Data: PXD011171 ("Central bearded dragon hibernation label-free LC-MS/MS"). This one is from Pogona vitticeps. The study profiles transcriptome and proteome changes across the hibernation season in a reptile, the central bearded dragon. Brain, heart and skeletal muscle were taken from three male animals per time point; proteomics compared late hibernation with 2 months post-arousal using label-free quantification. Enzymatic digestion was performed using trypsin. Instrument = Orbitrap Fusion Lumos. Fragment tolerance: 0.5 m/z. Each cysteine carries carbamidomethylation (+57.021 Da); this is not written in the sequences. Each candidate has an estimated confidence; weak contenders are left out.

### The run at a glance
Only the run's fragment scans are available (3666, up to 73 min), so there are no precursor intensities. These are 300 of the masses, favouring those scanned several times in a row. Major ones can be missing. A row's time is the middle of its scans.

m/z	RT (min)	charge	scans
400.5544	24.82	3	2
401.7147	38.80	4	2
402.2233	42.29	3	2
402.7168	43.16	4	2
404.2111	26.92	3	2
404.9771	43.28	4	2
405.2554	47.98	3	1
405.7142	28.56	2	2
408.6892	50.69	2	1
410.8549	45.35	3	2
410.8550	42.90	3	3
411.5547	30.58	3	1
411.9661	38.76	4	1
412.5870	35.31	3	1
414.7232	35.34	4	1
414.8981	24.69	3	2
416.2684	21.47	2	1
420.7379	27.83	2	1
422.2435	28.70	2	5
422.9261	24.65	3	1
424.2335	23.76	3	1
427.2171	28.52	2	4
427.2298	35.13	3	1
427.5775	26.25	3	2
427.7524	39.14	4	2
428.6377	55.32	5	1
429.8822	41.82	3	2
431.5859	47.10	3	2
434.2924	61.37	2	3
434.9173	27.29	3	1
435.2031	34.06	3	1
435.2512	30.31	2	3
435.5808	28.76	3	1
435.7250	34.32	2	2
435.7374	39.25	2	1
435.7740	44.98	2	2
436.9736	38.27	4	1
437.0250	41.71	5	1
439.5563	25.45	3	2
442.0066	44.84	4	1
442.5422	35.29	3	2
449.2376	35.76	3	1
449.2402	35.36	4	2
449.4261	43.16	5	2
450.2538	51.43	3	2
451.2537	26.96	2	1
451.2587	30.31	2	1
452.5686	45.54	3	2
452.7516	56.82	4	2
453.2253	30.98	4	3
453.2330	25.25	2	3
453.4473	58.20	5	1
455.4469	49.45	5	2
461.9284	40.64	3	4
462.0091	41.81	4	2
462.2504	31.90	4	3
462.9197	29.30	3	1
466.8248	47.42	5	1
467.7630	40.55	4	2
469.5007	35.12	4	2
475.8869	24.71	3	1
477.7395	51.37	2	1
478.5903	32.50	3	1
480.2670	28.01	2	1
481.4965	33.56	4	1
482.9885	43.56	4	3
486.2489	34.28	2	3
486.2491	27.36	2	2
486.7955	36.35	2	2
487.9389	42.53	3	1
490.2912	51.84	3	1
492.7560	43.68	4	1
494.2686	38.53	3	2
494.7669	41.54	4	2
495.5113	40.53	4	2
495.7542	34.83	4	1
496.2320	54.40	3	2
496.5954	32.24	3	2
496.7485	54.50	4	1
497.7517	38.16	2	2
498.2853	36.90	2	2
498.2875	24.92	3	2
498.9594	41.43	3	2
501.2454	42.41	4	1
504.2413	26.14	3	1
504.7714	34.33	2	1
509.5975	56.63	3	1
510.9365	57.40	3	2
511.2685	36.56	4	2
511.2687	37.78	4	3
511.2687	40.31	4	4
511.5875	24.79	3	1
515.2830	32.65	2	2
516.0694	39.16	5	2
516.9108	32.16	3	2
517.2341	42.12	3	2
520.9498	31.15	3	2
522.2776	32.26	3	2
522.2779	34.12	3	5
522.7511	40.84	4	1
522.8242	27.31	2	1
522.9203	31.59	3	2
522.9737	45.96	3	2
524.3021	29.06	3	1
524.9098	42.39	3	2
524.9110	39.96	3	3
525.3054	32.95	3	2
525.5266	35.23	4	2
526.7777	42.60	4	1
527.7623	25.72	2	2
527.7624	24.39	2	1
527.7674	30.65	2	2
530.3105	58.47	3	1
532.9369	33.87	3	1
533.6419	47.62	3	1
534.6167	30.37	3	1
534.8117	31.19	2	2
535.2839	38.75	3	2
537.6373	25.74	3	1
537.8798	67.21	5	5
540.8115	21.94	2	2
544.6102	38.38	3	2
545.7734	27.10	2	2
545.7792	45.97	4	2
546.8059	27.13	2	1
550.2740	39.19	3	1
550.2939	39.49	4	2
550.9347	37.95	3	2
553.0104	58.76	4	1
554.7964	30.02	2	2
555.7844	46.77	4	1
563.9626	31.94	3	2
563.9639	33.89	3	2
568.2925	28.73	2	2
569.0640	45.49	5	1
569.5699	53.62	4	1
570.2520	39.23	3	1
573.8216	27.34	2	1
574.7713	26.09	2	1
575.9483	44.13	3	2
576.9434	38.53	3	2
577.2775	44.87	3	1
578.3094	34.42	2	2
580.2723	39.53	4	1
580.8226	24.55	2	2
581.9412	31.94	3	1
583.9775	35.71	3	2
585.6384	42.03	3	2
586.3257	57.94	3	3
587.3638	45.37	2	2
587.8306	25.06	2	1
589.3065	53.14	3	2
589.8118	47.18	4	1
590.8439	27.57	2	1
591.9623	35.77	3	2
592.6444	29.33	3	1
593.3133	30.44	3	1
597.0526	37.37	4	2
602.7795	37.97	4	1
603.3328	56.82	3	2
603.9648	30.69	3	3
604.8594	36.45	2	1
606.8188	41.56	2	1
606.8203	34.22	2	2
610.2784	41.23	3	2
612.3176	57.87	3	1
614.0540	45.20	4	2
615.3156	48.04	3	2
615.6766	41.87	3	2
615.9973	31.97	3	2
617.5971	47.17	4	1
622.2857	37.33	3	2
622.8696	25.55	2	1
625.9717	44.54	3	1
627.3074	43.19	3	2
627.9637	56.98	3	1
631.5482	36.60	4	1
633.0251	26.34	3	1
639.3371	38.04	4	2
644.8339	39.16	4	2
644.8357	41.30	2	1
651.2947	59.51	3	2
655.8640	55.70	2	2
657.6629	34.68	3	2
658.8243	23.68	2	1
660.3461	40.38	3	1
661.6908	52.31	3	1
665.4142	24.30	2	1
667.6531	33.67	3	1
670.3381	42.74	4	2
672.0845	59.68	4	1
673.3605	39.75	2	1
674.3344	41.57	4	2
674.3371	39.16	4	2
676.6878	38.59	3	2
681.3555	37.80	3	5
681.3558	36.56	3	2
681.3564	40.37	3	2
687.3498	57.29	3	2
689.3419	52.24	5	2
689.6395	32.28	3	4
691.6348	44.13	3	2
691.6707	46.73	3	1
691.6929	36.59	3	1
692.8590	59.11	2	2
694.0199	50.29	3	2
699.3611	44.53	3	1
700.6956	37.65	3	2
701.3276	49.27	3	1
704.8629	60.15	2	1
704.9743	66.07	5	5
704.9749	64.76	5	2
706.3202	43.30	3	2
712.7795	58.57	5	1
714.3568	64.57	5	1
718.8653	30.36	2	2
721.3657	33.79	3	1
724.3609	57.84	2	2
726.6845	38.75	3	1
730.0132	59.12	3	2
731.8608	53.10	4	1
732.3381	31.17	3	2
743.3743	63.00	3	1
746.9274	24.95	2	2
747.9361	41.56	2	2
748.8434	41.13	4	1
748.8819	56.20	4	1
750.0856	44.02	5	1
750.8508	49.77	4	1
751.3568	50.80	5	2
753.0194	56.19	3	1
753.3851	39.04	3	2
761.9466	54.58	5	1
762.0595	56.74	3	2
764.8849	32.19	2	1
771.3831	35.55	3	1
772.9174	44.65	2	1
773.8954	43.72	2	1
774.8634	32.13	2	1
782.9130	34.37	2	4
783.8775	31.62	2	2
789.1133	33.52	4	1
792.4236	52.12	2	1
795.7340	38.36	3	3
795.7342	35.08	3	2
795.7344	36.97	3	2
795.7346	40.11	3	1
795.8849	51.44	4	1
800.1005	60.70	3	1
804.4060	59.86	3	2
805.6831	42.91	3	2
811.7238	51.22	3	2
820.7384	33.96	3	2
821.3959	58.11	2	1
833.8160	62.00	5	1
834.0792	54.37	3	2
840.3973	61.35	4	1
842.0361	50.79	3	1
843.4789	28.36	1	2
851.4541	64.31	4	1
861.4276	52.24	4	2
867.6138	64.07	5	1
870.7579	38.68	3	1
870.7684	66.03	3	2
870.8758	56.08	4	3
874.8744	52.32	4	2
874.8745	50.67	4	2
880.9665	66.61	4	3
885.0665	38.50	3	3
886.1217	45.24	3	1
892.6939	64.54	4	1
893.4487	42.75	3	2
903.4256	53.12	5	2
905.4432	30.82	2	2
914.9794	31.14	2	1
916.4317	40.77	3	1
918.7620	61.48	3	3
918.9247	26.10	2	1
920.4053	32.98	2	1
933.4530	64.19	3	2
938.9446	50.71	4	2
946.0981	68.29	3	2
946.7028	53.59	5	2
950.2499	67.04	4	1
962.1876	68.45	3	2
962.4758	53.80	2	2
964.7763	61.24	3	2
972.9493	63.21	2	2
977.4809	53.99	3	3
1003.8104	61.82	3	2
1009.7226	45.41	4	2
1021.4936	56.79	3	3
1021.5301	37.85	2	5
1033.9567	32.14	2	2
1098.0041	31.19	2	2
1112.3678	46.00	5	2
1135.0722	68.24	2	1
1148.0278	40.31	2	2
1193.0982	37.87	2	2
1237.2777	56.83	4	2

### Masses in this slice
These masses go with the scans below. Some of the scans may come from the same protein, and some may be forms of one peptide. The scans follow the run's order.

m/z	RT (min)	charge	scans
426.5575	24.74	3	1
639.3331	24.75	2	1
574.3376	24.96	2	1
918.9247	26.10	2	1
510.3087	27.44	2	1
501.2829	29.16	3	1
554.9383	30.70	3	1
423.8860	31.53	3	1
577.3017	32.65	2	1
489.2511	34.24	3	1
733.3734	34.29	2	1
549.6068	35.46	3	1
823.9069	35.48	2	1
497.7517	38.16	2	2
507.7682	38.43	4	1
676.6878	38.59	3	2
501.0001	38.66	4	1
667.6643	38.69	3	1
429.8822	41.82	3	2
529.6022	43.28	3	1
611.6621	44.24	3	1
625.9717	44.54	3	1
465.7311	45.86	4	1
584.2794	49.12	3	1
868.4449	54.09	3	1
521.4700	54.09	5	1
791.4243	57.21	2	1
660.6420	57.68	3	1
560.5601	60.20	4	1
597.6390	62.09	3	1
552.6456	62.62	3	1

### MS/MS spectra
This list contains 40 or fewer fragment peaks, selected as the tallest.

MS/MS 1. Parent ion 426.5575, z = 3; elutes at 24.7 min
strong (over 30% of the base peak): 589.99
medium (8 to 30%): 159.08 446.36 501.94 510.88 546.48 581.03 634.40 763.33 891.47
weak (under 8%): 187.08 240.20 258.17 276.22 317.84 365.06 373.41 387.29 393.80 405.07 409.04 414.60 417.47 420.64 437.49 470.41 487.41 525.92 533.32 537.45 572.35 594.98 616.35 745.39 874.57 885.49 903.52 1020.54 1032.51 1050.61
Rank 1: VSAEKETKEEK (confidence 99%)
Fragment matches: {"589.99": "y10++", "546.48": "y9++", "581.03": "y10-H2O++", "763.33": "y6", "891.47": "y7", "501.94": "b9++ or y8-H2O++", "446.36": "y7++", "510.88": "y8++", "159.08": "a2", "634.40": "y5", "745.39": "b7", "240.20": "b3-H2O", "1020.54": "y8", "276.22": "y2", "187.08": "b2", "317.84": "y5++", "533.32": "y4"}

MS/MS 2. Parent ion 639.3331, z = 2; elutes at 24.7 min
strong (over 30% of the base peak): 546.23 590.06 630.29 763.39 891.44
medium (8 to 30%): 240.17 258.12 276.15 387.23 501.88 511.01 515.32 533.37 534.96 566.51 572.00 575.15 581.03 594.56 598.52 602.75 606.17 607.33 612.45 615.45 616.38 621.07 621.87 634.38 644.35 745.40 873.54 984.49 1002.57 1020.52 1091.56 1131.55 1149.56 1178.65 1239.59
The same neutral mass as scan 1, in a different charge state and at about the same time. Shared peaks include that scan's y4, y5, y6, y7, y8, y8++, y9++ and y10++.
Rank 1: VSAEKETKEEK (confidence 99%)
Fragment matches: {"590.06": "y10++", "630.29": "prec-H2O++", "546.23": "y9++", "763.39": "y6", "891.44": "y7", "1002.57": "b9", "1091.56": "y9", "1131.55": "b10", "1020.52": "y8", "984.49": "b9-H2O", "634.38": "y5", "1178.65": "y10", "745.40": "b7", "276.15": "y2", "566.51": "b10++", "240.17": "b3-H2O", "258.12": "b3", "387.23": "b4", "511.01": "y8++", "501.88": "b9++ or y8-H2O++", "644.35": "b6", "873.54": "b8", "515.32": "b5", "533.37": "y4"}

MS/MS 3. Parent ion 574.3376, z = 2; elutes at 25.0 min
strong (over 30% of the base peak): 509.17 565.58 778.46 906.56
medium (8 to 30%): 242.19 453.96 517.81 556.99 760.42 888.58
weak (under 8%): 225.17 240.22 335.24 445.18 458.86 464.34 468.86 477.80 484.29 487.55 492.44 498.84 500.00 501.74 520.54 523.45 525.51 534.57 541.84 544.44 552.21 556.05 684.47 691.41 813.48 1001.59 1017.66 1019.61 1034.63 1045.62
Rank 1: IQKSKVESTK (confidence 99%)
Fragment matches: {"906.56": "y8", "565.58": "prec-H2O++", "778.46": "y7", "517.81": "y9++", "453.96": "y8++", "242.19": "b2", "888.58": "y8-H2O", "760.42": "y7-H2O", "691.41": "y6", "335.24": "y3", "464.34": "y4", "1001.59": "b9", "813.48": "b7", "225.17": "b2-NH3", "1034.63": "y9", "1017.66": "y9-NH3", "684.47": "b6"}

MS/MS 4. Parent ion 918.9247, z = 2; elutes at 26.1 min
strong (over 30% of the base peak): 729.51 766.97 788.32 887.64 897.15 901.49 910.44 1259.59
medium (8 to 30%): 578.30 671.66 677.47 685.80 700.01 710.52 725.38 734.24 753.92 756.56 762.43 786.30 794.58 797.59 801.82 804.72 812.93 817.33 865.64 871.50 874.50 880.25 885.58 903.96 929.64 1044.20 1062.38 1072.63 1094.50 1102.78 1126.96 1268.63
Rank 1: SRTHSSSSVGSGESSQTR (confidence 90%)
Fragment matches: {"1259.59": "b13", "797.59": "y16++", "725.38": "b7-H2O", "929.64": "b9", "1094.50": "y11", "578.30": "y5", "1268.63": "y13"}

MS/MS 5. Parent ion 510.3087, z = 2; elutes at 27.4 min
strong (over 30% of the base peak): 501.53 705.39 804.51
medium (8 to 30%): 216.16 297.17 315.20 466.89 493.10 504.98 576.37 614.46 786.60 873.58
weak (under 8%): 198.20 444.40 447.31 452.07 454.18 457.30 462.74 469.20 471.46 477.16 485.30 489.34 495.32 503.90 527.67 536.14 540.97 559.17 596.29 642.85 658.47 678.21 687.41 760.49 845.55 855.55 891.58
Rank 1: SKVESTKLK (confidence 99%)
Fragment matches: {"804.51": "y7", "705.39": "y6", "501.53": "prec-H2O++", "216.16": "b2", "576.37": "y5", "466.89": "y8++", "315.20": "b3", "873.58": "b8", "614.46": "b6-H2O", "297.17": "b3-H2O", "489.34": "y4", "760.49": "b7", "444.40": "b4", "855.55": "b8-H2O", "198.20": "b2-H2O", "687.41": "y6-H2O", "845.55": "a8"}

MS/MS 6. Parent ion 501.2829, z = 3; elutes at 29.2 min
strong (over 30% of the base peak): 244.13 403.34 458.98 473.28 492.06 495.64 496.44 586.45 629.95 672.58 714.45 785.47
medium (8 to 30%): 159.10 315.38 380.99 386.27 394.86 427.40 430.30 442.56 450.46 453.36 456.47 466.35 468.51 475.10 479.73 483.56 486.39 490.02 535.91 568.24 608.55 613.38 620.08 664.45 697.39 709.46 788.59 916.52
Rank 1: SAKKSSQAQISAAPK (confidence 99%)
Fragment matches: {"495.64": "prec-H2O+++", "586.45": "y6", "473.28": "y5", "244.13": "y2", "785.47": "y8", "714.45": "y7", "629.95": "b13++", "458.98": "b9++", "672.58": "y13++", "386.27": "y4", "697.39": "y7-NH3", "788.59": "b8", "916.52": "b9", "394.86": "b8++", "159.10": "b2", "608.55": "y12++"}

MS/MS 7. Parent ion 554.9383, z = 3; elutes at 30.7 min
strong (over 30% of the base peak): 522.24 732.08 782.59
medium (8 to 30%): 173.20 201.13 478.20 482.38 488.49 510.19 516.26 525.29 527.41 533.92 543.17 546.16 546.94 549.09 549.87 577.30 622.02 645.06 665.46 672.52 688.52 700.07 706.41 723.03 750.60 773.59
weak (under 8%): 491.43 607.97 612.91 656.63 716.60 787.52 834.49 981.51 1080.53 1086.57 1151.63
Rank 1: VTSSHAVM(+15.99)KEVKESD (confidence 99%)
Fragment matches: {"732.08": "y13++", "782.59": "y14++", "522.24": "y14+++", "173.20": "a2", "549.09": "prec-H2O+++", "645.06": "y11++", "688.52": "y12++", "488.49": "y13+++", "723.03": "y13-H2O++", "773.59": "y14-H2O++", "201.13": "b2", "577.30": "y5", "478.20": "y4", "482.38": "y8-H2O++ or y13-H2O+++", "706.41": "y6", "834.49": "y7", "1151.63": "y10", "1080.53": "y9", "1086.57": "b10", "981.51": "y8", "491.43": "y8++"}

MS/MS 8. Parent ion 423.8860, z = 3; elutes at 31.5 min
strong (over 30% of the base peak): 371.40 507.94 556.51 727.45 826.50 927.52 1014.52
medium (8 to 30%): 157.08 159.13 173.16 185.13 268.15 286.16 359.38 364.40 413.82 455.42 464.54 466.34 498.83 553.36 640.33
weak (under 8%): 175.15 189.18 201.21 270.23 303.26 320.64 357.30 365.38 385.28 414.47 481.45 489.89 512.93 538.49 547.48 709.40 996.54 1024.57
Rank 1: SAPSTVSSSYKR (confidence 99%)
Fragment matches: {"727.45": "y6", "371.40": "y10+++", "507.94": "y9++", "1014.52": "y9", "826.50": "y7", "927.52": "y8", "556.51": "y10++", "640.33": "y5", "464.54": "y8++", "413.82": "y7++", "364.40": "y6++", "359.38": "b8++", "159.13": "b2", "553.36": "y4", "455.42": "y8-H2O++", "498.83": "y9-H2O++", "157.08": "y1-H2O", "466.34": "y3", "286.16": "y2-NH3", "175.15": "y1", "709.40": "y6-H2O", "303.26": "y2", "996.54": "y9-H2O", "547.48": "y10-H2O++", "320.64": "y5++"}

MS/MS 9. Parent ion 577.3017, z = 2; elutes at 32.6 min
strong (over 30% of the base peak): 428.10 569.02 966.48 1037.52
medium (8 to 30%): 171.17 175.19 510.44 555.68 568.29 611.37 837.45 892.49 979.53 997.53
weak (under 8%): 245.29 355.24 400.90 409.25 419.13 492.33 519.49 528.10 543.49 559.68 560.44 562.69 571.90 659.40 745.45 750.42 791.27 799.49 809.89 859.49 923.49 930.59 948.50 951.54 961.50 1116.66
Rank 1: VAESRTTFSR (confidence 99%)
Fragment matches: {"428.10": "y7++", "966.48": "y8-NH3", "1037.52": "y9-NH3", "979.53": "b9", "837.45": "y7-NH3", "568.29": "prec-H2O++", "611.37": "y5", "175.19": "y1", "892.49": "b8", "171.17": "b2", "510.44": "y4", "951.54": "a9", "750.42": "y6-NH3", "543.49": "b5", "961.50": "b9-H2O", "745.45": "b7", "409.25": "y3", "245.29": "y2-NH3"}

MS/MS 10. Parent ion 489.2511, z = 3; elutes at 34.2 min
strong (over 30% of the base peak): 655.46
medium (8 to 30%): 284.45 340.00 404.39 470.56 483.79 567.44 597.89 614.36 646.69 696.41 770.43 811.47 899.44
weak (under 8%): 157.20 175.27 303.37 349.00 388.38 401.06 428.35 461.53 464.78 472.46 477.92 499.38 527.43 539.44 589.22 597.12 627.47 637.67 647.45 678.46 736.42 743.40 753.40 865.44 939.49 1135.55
Rank 1: GVDRVQDEYTKR (confidence 99%)
Fragment matches: {"655.46": "b6 or y10++", "770.43": "b7", "567.44": "y4", "646.69": "b11++ or y10-H2O++", "899.44": "b8", "404.39": "y3", "811.47": "y6", "696.41": "y5", "597.89": "y9++", "470.56": "y7++ or y11+++", "284.45": "y4++", "349.00": "y5++", "499.38": "a5", "527.43": "b5", "428.35": "b4", "678.46": "y5-H2O", "175.27": "y1", "303.37": "y2", "939.49": "y7"}

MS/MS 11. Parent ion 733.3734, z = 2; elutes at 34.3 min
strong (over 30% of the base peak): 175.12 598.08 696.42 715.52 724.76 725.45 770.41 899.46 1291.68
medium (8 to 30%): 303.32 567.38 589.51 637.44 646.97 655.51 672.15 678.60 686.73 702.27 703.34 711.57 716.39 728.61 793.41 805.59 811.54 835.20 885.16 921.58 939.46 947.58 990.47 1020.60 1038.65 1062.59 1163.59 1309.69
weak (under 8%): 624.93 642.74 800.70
The same neutral mass as scan 10, at another charge and at about the same time. The peaks in common include that scan's b8, y1, y2, y4, y5, y6, y7 and y9++.
Rank 1: GVDRVQDEYTKR (confidence 99%)
Fragment matches: {"724.76": "prec-H2O++", "770.41": "b7", "1291.68": "b11", "696.42": "y5", "598.08": "y9++", "175.12": "y1", "899.46": "b8", "1038.65": "y8", "567.38": "y4", "939.46": "y7", "1163.59": "b10", "655.51": "y10++ or b6", "921.58": "y7-H2O", "1309.69": "y10", "1062.59": "b9", "793.41": "y6-H2O", "811.54": "y6", "1020.60": "y8-H2O", "637.44": "b6-H2O or b11-H2O++", "303.32": "y2"}

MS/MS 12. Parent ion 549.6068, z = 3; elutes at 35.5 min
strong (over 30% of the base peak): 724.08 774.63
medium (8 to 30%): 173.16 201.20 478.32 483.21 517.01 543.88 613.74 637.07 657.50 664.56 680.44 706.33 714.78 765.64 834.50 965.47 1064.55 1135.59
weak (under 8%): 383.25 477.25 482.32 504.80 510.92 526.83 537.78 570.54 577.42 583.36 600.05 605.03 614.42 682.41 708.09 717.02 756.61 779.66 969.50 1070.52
Against scan 7, this peptide measures about 15.99 Da lighter. The peaks in common include scan 7's b2, y4, y5, y6 and y7. Shifted by that mass, divided by the ion's charge: scan 7's b10 to 1070.52, y8 to 965.47, y9 to 1064.55, y10 to 1135.59, y11++ to 637.07.
Rank 1: VTSSHAVMKEVKESD (confidence 99%)
Fragment matches: {"724.08": "y13++", "774.63": "y14++", "517.01": "y14+++", "637.07": "y11++", "680.44": "y12++", "173.16": "a2", "483.21": "y8++ or y13+++", "765.64": "y14-H2O++", "1064.55": "y9", "965.47": "y8", "706.33": "y6", "201.20": "b2", "1135.59": "y10", "543.88": "prec-H2O+++", "834.50": "y7", "478.32": "y4", "577.42": "y5", "583.36": "b6", "682.41": "b7", "1070.52": "b10", "526.83": "b10-H2O++"}

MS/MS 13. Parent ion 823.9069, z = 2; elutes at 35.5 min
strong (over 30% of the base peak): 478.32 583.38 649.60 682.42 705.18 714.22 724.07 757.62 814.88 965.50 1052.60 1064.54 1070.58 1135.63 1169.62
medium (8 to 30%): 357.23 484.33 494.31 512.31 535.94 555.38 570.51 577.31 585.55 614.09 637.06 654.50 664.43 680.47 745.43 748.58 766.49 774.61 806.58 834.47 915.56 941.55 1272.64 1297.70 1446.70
Same neutral mass as scan 12, in a different charge state and at about the same time. Recurring here: scan 12's y7, y8, y9, y10, y11++, y12++, y13++ and y14++.
Rank 1: VTSSHAVMKEVKESD (confidence 99%)
Fragment matches: {"1169.62": "b11", "814.88": "prec-H2O++", "757.62": "b14++", "1135.63": "y10", "649.60": "b12++", "682.42": "b7", "1064.54": "y9", "1070.58": "b10", "583.38": "b6", "965.50": "y8", "478.32": "y4", "1052.60": "b10-H2O", "724.07": "y13++", "774.61": "y14++", "637.06": "y11++", "1272.64": "y11", "577.31": "y5", "512.31": "b5", "834.47": "y7", "484.33": "a5", "1297.70": "b12", "1446.70": "y13", "941.55": "b9", "680.47": "y12++", "664.43": "b7-H2O", "585.55": "b11++", "494.31": "b5-H2O", "535.94": "b10++", "357.23": "b4-H2O", "555.38": "a6"}

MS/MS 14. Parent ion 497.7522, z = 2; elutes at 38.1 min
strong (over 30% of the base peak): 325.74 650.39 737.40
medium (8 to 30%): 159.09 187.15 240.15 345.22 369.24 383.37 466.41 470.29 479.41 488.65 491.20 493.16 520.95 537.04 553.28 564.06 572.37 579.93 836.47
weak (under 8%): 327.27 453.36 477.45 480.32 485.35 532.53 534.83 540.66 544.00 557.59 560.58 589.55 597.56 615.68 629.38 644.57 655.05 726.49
Rank 1: ASVSPSSGFR (confidence 99%)
Fragment matches: {"650.39": "y6", "737.40": "y7", "325.74": "y6++", "836.47": "y8", "240.15": "b3-H2O", "488.65": "prec-H2O++", "369.24": "y7++", "345.22": "b4", "553.28": "y5", "159.09": "b2", "466.41": "y4", "453.36": "y9-H2O++", "327.27": "b4-H2O"}

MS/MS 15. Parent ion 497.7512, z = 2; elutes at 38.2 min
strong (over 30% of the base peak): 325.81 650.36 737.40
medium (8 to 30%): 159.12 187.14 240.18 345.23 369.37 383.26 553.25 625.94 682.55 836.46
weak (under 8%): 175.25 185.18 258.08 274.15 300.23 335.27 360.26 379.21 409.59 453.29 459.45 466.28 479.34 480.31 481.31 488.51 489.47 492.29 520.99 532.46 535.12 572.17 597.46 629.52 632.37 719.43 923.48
The same precursor as scan 14 and at about the same time. Recurring here: scan 14's b4, y4, y5, y6, y6++, y7, y7++ and y8.
Rank 1: ASVSPSSGFR (confidence 99%)
Fragment matches: {"650.36": "y6", "737.40": "y7", "325.81": "y6++", "836.46": "y8", "240.18": "b3-H2O", "369.37": "y7++", "553.25": "y5", "159.12": "b2", "345.23": "b4", "466.28": "y4", "175.25": "y1", "632.37": "y6-H2O", "258.08": "b3", "719.43": "y7-H2O", "923.48": "y9", "379.21": "y3"}

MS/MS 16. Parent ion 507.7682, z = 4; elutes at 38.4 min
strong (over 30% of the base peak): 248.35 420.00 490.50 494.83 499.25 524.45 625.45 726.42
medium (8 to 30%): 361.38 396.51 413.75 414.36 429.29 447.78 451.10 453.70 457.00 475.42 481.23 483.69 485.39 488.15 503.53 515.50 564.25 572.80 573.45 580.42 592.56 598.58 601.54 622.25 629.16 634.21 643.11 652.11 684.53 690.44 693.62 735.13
Rank 1: KVEKITSEGGDGTTTYITK (confidence 99%)
Fragment matches: {"625.45": "y5", "726.42": "y6", "524.45": "y4", "248.35": "y2", "503.53": "prec-H2O++++", "643.11": "b13-H2O++", "361.38": "y3", "601.54": "b12++", "485.39": "b4", "598.58": "b5", "592.56": "b12-H2O++", "414.36": "y7++", "515.50": "b10++", "652.11": "b13++", "693.62": "b14-H2O++"}

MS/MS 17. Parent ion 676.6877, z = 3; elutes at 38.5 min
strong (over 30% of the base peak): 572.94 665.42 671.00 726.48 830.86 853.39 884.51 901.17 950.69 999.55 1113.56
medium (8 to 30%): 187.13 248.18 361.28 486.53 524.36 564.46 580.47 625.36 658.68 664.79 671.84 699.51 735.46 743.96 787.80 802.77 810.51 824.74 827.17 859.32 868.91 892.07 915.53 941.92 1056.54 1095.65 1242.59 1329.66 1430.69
Same neutral mass as scan 16, at another charge and at about the same time. Recurring here: that scan's y2, y3, y4, y5 and y6.
Rank 1: KVEKITSEGGDGTTTYITK (confidence 99%)
Fragment matches: {"671.00": "prec-H2O+++", "1113.56": "y11", "884.51": "y8", "726.48": "y6", "901.17": "y17++", "665.42": "y13++", "950.69": "y18++", "999.55": "y9", "572.94": "b11++", "248.18": "y2", "1056.54": "y10", "1430.69": "y14", "1329.66": "y13", "625.36": "y5", "915.53": "b8", "361.28": "y3", "743.96": "b15-H2O++", "699.51": "b6", "524.36": "y4", "892.07": "y17-H2O++", "810.51": "y7-NH3", "580.47": "b5-H2O", "1242.59": "y12"}

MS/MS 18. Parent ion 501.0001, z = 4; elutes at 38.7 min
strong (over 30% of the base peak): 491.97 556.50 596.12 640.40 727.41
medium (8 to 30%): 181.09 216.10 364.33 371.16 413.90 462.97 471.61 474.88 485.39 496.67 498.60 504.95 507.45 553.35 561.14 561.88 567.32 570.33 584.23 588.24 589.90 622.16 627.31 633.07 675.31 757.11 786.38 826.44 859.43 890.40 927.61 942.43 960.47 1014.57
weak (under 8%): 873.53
Relative to scan 8, this peptide measures about 731.34 Da heavier. Recurring here: that scan's y5, y6, y6++, y7, y7++, y8, y9 and y10++. Moved by the same mass: that scan's b2 to 890.40 (b8 here).
Rank 1: SQSWSRSAPSTVSSSYKR (confidence 99%)
Fragment matches: {"727.41": "y6", "596.12": "y16+++", "640.40": "y5", "556.50": "y10++", "826.44": "y7", "216.10": "b2", "485.39": "b9-H2O++", "496.67": "prec-H2O++++", "364.33": "y6++", "757.11": "y14++", "567.32": "y15+++", "553.35": "y4", "413.90": "y7++", "927.61": "y8", "1014.57": "y9", "890.40": "b8", "588.24": "b11++", "873.53": "b8-NH3"}

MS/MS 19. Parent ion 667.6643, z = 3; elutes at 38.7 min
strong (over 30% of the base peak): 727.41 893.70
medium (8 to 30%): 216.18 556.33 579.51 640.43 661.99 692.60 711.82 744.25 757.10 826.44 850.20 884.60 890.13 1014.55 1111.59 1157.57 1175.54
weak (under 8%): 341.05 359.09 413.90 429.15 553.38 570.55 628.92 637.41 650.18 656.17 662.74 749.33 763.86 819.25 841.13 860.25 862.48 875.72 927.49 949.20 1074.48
Same neutral mass as scan 18, at another charge and at about the same time. The peaks in common include scan 18's y5, y6, y7, y7++, y8, y9, y10++ and y14++.
Rank 1: SQSWSRSAPSTVSSSYKR (confidence 99%)
Fragment matches: {"893.70": "y16++", "727.41": "y6", "850.20": "y15++ or b16++", "826.44": "y7", "640.43": "y5", "661.99": "prec-H2O+++", "1175.54": "b11", "1111.59": "y10", "556.33": "y10++", "216.18": "b2", "757.10": "y14++", "1014.55": "y9", "884.60": "y16-H2O++", "1157.57": "b11-H2O", "579.51": "b11-H2O++", "927.49": "y8", "1074.48": "b10", "628.92": "b12-H2O++", "862.48": "a8", "553.38": "y4", "819.25": "b7", "413.90": "y7++"}

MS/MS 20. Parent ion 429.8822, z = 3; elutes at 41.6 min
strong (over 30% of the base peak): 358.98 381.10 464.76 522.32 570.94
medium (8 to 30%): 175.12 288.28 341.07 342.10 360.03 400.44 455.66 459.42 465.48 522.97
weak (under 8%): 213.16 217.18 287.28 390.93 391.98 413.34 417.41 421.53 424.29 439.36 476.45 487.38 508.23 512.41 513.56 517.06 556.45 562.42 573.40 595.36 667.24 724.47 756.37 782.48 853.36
Rank 1: FPDEPEREIR (confidence 99%)
Fragment matches: {"570.94": "y9++", "522.32": "y8++", "381.10": "y9+++", "464.76": "y7++", "400.44": "y6++", "288.28": "y2", "455.66": "y7-H2O++", "175.12": "y1", "782.48": "y6-NH3", "573.40": "y4", "217.18": "a2", "417.41": "y3", "287.28": "y4++"}

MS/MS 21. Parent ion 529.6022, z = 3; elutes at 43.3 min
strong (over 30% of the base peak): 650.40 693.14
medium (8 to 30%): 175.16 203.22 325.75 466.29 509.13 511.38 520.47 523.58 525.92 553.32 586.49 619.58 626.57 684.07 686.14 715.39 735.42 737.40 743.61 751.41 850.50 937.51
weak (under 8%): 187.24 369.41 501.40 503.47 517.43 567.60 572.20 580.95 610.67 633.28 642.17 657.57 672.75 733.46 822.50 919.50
Compared with scan 14, the neutral mass is about 592.29 Da heavier. The peaks in common include scan 14's y4, y5, y6, y6++, y7 and y7++. Shifted by that mass: scan 14's b2 to 751.41 (b7 here), b4 to 937.51 (b9 here).
Rank 1: TTFSRASVSPSSGFR (confidence 99%)
Fragment matches: {"693.14": "y13++", "650.40": "y6", "325.75": "y6++", "743.61": "y14++", "619.58": "y12++", "737.40": "y7", "553.32": "y5", "937.51": "b9", "850.50": "b8", "175.16": "y1", "684.07": "y13-H2O++", "751.41": "b7", "466.29": "y4", "203.22": "b2", "733.46": "b7-H2O", "369.41": "y7++", "919.50": "b9-H2O"}

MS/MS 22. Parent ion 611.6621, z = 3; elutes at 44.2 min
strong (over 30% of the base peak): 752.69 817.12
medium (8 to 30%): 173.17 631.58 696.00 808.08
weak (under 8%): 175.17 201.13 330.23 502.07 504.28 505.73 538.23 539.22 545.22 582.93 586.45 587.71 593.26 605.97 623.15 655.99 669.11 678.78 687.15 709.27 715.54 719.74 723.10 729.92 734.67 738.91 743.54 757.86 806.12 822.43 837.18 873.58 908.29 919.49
Rank 1: SIELESVRGTKESLER (confidence 99%)
Fragment matches: {"817.12": "y14++", "752.69": "y13++", "696.00": "y12++", "173.17": "a2", "808.08": "y14-H2O++", "631.58": "y11++", "201.13": "b2", "545.22": "y14+++", "330.23": "b3", "582.93": "y15+++", "605.97": "prec-H2O+++", "587.71": "y10++", "919.49": "y8"}

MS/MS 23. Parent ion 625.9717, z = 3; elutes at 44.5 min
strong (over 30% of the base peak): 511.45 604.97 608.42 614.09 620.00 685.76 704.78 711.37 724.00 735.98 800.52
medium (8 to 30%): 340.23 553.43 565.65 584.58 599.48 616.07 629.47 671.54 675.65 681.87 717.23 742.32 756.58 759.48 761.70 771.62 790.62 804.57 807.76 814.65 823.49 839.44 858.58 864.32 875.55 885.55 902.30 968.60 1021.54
Rank 1: M(+15.99)EEHEETVAEKLVSTK (confidence 99%)
Fragment matches: {"620.00": "prec-H2O+++", "800.52": "y14++", "735.98": "y13++", "675.65": "y6", "875.55": "y8", "804.57": "y7", "902.30": "b7", "771.62": "b13++"}

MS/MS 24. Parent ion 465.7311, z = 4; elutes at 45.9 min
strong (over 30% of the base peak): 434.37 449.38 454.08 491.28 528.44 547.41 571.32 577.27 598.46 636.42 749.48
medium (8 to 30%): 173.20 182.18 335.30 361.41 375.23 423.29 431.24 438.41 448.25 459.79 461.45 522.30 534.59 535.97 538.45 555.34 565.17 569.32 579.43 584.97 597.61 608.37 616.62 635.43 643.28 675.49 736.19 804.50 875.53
Against scan 23, the neutral mass is about 16.00 Da lighter. The peaks in common include that scan's y6, y7, y8 and y13++.
Rank 1: MEEHEETVAEKLVSTK (confidence 99%)
Fragment matches: {"577.27": "y15+++", "547.41": "y5", "491.28": "y13+++", "434.37": "y4", "438.41": "y8++", "461.45": "prec-H2O++++", "538.45": "y10++ or b14+++", "875.53": "y8", "335.30": "y3", "675.49": "y6", "736.19": "y13++", "804.50": "y7"}

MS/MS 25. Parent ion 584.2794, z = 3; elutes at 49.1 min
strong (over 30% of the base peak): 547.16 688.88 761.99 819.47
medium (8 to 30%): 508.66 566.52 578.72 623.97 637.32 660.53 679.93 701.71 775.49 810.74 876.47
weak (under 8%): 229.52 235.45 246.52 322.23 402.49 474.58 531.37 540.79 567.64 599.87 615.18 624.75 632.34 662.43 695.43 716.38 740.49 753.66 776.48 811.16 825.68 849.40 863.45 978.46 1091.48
Rank 1: (+42.01)-ADFEDRVTDEEKVR (confidence 99%)
Fragment matches: {"819.47": "y13++", "761.99": "y12++", "623.97": "y10++", "508.66": "y12+++", "578.72": "prec-H2O+++", "775.49": "y6", "810.74": "y13-H2O++", "566.52": "y9++", "660.53": "y5", "876.47": "y7", "1091.48": "b9", "531.37": "y4", "402.49": "y3"}

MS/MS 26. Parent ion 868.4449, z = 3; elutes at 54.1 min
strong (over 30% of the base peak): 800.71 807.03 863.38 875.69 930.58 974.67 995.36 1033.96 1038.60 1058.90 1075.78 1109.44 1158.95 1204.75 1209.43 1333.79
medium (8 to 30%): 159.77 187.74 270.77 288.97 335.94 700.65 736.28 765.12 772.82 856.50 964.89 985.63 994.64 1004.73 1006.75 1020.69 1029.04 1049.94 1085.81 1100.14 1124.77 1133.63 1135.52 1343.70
Against scan 23, this peptide measures about 727.42 Da heavier. The peaks in common include scan 23's y8, y13++ and y14++. Shifted by that mass, divided by the ion's charge: scan 23's b13++ to 1135.52 (b20++ here).
Rank 1: SVTVTQKMEEHEETVAEKLVSTK (confidence 99%)
Fragment matches: {"1109.44": "y19++", "1209.43": "y21++", "875.69": "y8", "1075.78": "y10", "1204.75": "y11", "974.67": "y9", "1058.90": "y18++", "930.58": "y16++", "1158.95": "y20++", "1333.79": "y12", "800.71": "y14++", "700.65": "b12++", "1133.63": "b10", "994.64": "y17++", "772.82": "y20+++", "1029.04": "b18++", "765.12": "b13++", "1085.81": "b19++", "1100.14": "y19-H2O++", "985.63": "y17-H2O++", "736.28": "y13++", "1135.52": "b20++", "964.89": "b17++", "1004.73": "b9"}

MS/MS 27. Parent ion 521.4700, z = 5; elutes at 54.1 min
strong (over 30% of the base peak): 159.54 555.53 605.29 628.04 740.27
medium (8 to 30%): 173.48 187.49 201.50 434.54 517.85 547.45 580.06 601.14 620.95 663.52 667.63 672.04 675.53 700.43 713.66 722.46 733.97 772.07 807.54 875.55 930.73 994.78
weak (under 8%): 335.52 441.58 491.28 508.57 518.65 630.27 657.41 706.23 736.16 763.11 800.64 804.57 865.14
Same neutral mass as scan 26, in a different charge state and at about the same time. The peaks in common include that scan's b12++, y13++, y14++, y16++ and y17++.
Rank 1: SVTVTQKMEEHEETVAEKLVSTK (confidence 99%)
Fragment matches: {"994.78": "y17++", "663.52": "y17+++", "547.45": "y5", "930.73": "y16++", "700.43": "b12++", "620.95": "y16+++", "875.55": "y8 or b8", "434.54": "y4", "667.63": "y12++", "675.53": "y6", "335.52": "y3", "804.57": "y7", "706.23": "y18+++", "491.28": "y13+++", "736.16": "y13++", "800.64": "y14++"}

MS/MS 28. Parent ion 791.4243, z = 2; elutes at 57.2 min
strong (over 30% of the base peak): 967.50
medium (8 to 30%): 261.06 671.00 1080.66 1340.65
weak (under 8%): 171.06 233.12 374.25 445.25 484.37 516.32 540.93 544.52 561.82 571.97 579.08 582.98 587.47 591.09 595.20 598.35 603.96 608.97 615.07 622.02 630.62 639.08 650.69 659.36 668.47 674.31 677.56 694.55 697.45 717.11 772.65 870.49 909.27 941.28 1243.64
Rank 1: AVAPYLPYYQQLR (confidence 98%)
Fragment matches: {"967.50": "y7", "1340.65": "y10", "1080.66": "y8", "671.00": "y10++", "1243.64": "y9", "544.52": "y4", "540.93": "y8++", "694.55": "b7-H2O", "870.49": "y6", "171.06": "b2"}

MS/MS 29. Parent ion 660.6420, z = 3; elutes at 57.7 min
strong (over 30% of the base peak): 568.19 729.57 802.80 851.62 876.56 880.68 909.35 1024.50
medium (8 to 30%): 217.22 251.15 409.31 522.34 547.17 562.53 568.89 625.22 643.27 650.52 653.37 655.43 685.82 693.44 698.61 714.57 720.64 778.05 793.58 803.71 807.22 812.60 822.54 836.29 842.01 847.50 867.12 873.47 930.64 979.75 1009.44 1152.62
Rank 1: YDPFSAFKDSEGNIYAR (confidence 99%)
Fragment matches: {"851.62": "y15++", "729.57": "y13++", "568.19": "y15+++", "802.80": "y14++", "909.35": "y16++ or y8", "1024.50": "y9", "693.44": "y6", "685.82": "y12++", "650.52": "y11++", "1152.62": "y10", "409.31": "y3", "522.34": "y4", "251.15": "a2", "653.37": "a6", "822.54": "y7"}

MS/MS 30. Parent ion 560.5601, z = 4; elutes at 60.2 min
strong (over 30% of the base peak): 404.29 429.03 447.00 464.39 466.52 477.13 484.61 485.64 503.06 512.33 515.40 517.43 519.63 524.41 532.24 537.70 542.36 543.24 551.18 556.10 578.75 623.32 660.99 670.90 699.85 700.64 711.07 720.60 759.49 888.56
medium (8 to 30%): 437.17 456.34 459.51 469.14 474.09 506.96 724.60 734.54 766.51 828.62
Rank 1: AASPEKAGSPVKEVEEIISVAK (confidence 99%)
Fragment matches: {"517.43": "y5", "404.29": "y4", "556.10": "prec-H2O++++", "623.32": "y11++", "759.49": "y7", "888.56": "y8", "456.34": "b5", "828.62": "y16++"}

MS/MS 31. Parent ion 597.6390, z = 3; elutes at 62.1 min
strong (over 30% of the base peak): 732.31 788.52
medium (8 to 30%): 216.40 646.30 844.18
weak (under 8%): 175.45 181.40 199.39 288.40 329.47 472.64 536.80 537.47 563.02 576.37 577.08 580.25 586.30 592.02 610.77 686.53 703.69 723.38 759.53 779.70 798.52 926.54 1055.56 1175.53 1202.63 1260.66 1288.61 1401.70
Rank 1: SQLGDAFEQELRELR (confidence 99%)
Fragment matches: {"788.52": "y13++", "732.31": "y12++", "216.40": "b2", "646.30": "y10++", "703.69": "y11++", "610.77": "y9++", "288.40": "y2", "472.64": "y7++", "779.70": "y13-H2O++", "329.47": "b3"}

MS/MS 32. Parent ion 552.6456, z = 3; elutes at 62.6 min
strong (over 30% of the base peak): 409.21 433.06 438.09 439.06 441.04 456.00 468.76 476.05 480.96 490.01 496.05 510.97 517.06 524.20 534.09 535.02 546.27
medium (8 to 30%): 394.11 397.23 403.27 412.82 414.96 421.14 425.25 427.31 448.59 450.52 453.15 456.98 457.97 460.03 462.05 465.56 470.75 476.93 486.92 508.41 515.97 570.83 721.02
Rank 1: AGSPVKEVEEIISVAK (confidence 60%)
Fragment matches: {"721.02": "y13++", "394.11": "b5-H2O"}

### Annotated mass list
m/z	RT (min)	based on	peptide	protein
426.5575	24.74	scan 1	VSAEKETKEEK	NEFM
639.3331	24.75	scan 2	VSAEKETKEEK	NEFM
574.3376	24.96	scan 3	IQKSKVESTK	NEFM
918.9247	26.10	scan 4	SRTHSSSSVGSGESSQTR	NDRG3
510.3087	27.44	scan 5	SKVESTKLK	NEFM
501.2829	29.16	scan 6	SAKKSSQAQISAAPK	ZFYVE19
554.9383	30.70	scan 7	VTSSHAVM(+15.99)KEVKESD	NEFM
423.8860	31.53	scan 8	SAPSTVSSSYKR	NEFM
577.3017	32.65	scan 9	VAESRTTFSR	NEFM
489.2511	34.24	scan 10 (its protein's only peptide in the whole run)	GVDRVQDEYTKR	SV2A (rests on one peptide)
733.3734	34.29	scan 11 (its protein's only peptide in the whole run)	GVDRVQDEYTKR	SV2A (rests on one peptide)
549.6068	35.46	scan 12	VTSSHAVMKEVKESD	NEFM
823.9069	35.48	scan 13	VTSSHAVMKEVKESD	NEFM
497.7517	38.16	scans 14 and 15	ASVSPSSGFR	NEFM
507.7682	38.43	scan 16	KVEKITSEGGDGTTTYITK	NEFM
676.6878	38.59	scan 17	KVEKITSEGGDGTTTYITK	NEFM
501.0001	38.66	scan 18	SQSWSRSAPSTVSSSYKR	NEFM
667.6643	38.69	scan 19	SQSWSRSAPSTVSSSYKR	NEFM
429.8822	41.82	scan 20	FPDEPEREIR	CHGB
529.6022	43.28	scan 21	TTFSRASVSPSSGFR	NEFM
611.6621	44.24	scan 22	SIELESVRGTKESLER	NEFM
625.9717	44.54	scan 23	M(+15.99)EEHEETVAEKLVSTK	NEFM
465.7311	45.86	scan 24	MEEHEETVAEKLVSTK	NEFM
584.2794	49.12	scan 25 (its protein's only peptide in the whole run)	(+42.01)-ADFEDRVTDEEKVR	CAPZA1 (rests on one peptide)
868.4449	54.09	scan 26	SVTVTQKMEEHEETVAEKLVSTK	NEFM
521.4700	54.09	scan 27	SVTVTQKMEEHEETVAEKLVSTK	NEFM
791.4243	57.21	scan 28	AVAPYLPYYQQLR	CHGB
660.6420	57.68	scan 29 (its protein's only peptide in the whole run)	YDPFSAFKDSEGNIYAR	ACY1 (rests on one peptide)
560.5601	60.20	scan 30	AASPEKAGSPVKEVEEIISVAK	NEFM
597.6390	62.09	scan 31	SQLGDAFEQELRELR	NEFM
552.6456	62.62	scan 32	AGSPVKEVEEIISVAK (uncertain)	NEFM, if the peptide is right

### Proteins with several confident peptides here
- Scans 1, 2, 3, 5, 7, 8, 9, 12, 13, 14, 15, 16, 17, 18, 19, 21, 22, 23, 24, 26, 27, 30 and 31: 15 peptides of Neurofilament medium polypeptide (NEFM, A0A6J0SBA8). These scans cover residues 16-53, 139-153, 323-338, 433-444, 775-796, 800-810, 878-919 and 924-938 of its 938 residues. Scan 32 may belong here too.
- Scans 20 and 28: 2 peptides of Secretogranin-1 (CHGB, A0ABM5GN56). These scans cover residues 387-396 and 498-510 of its 661 residues.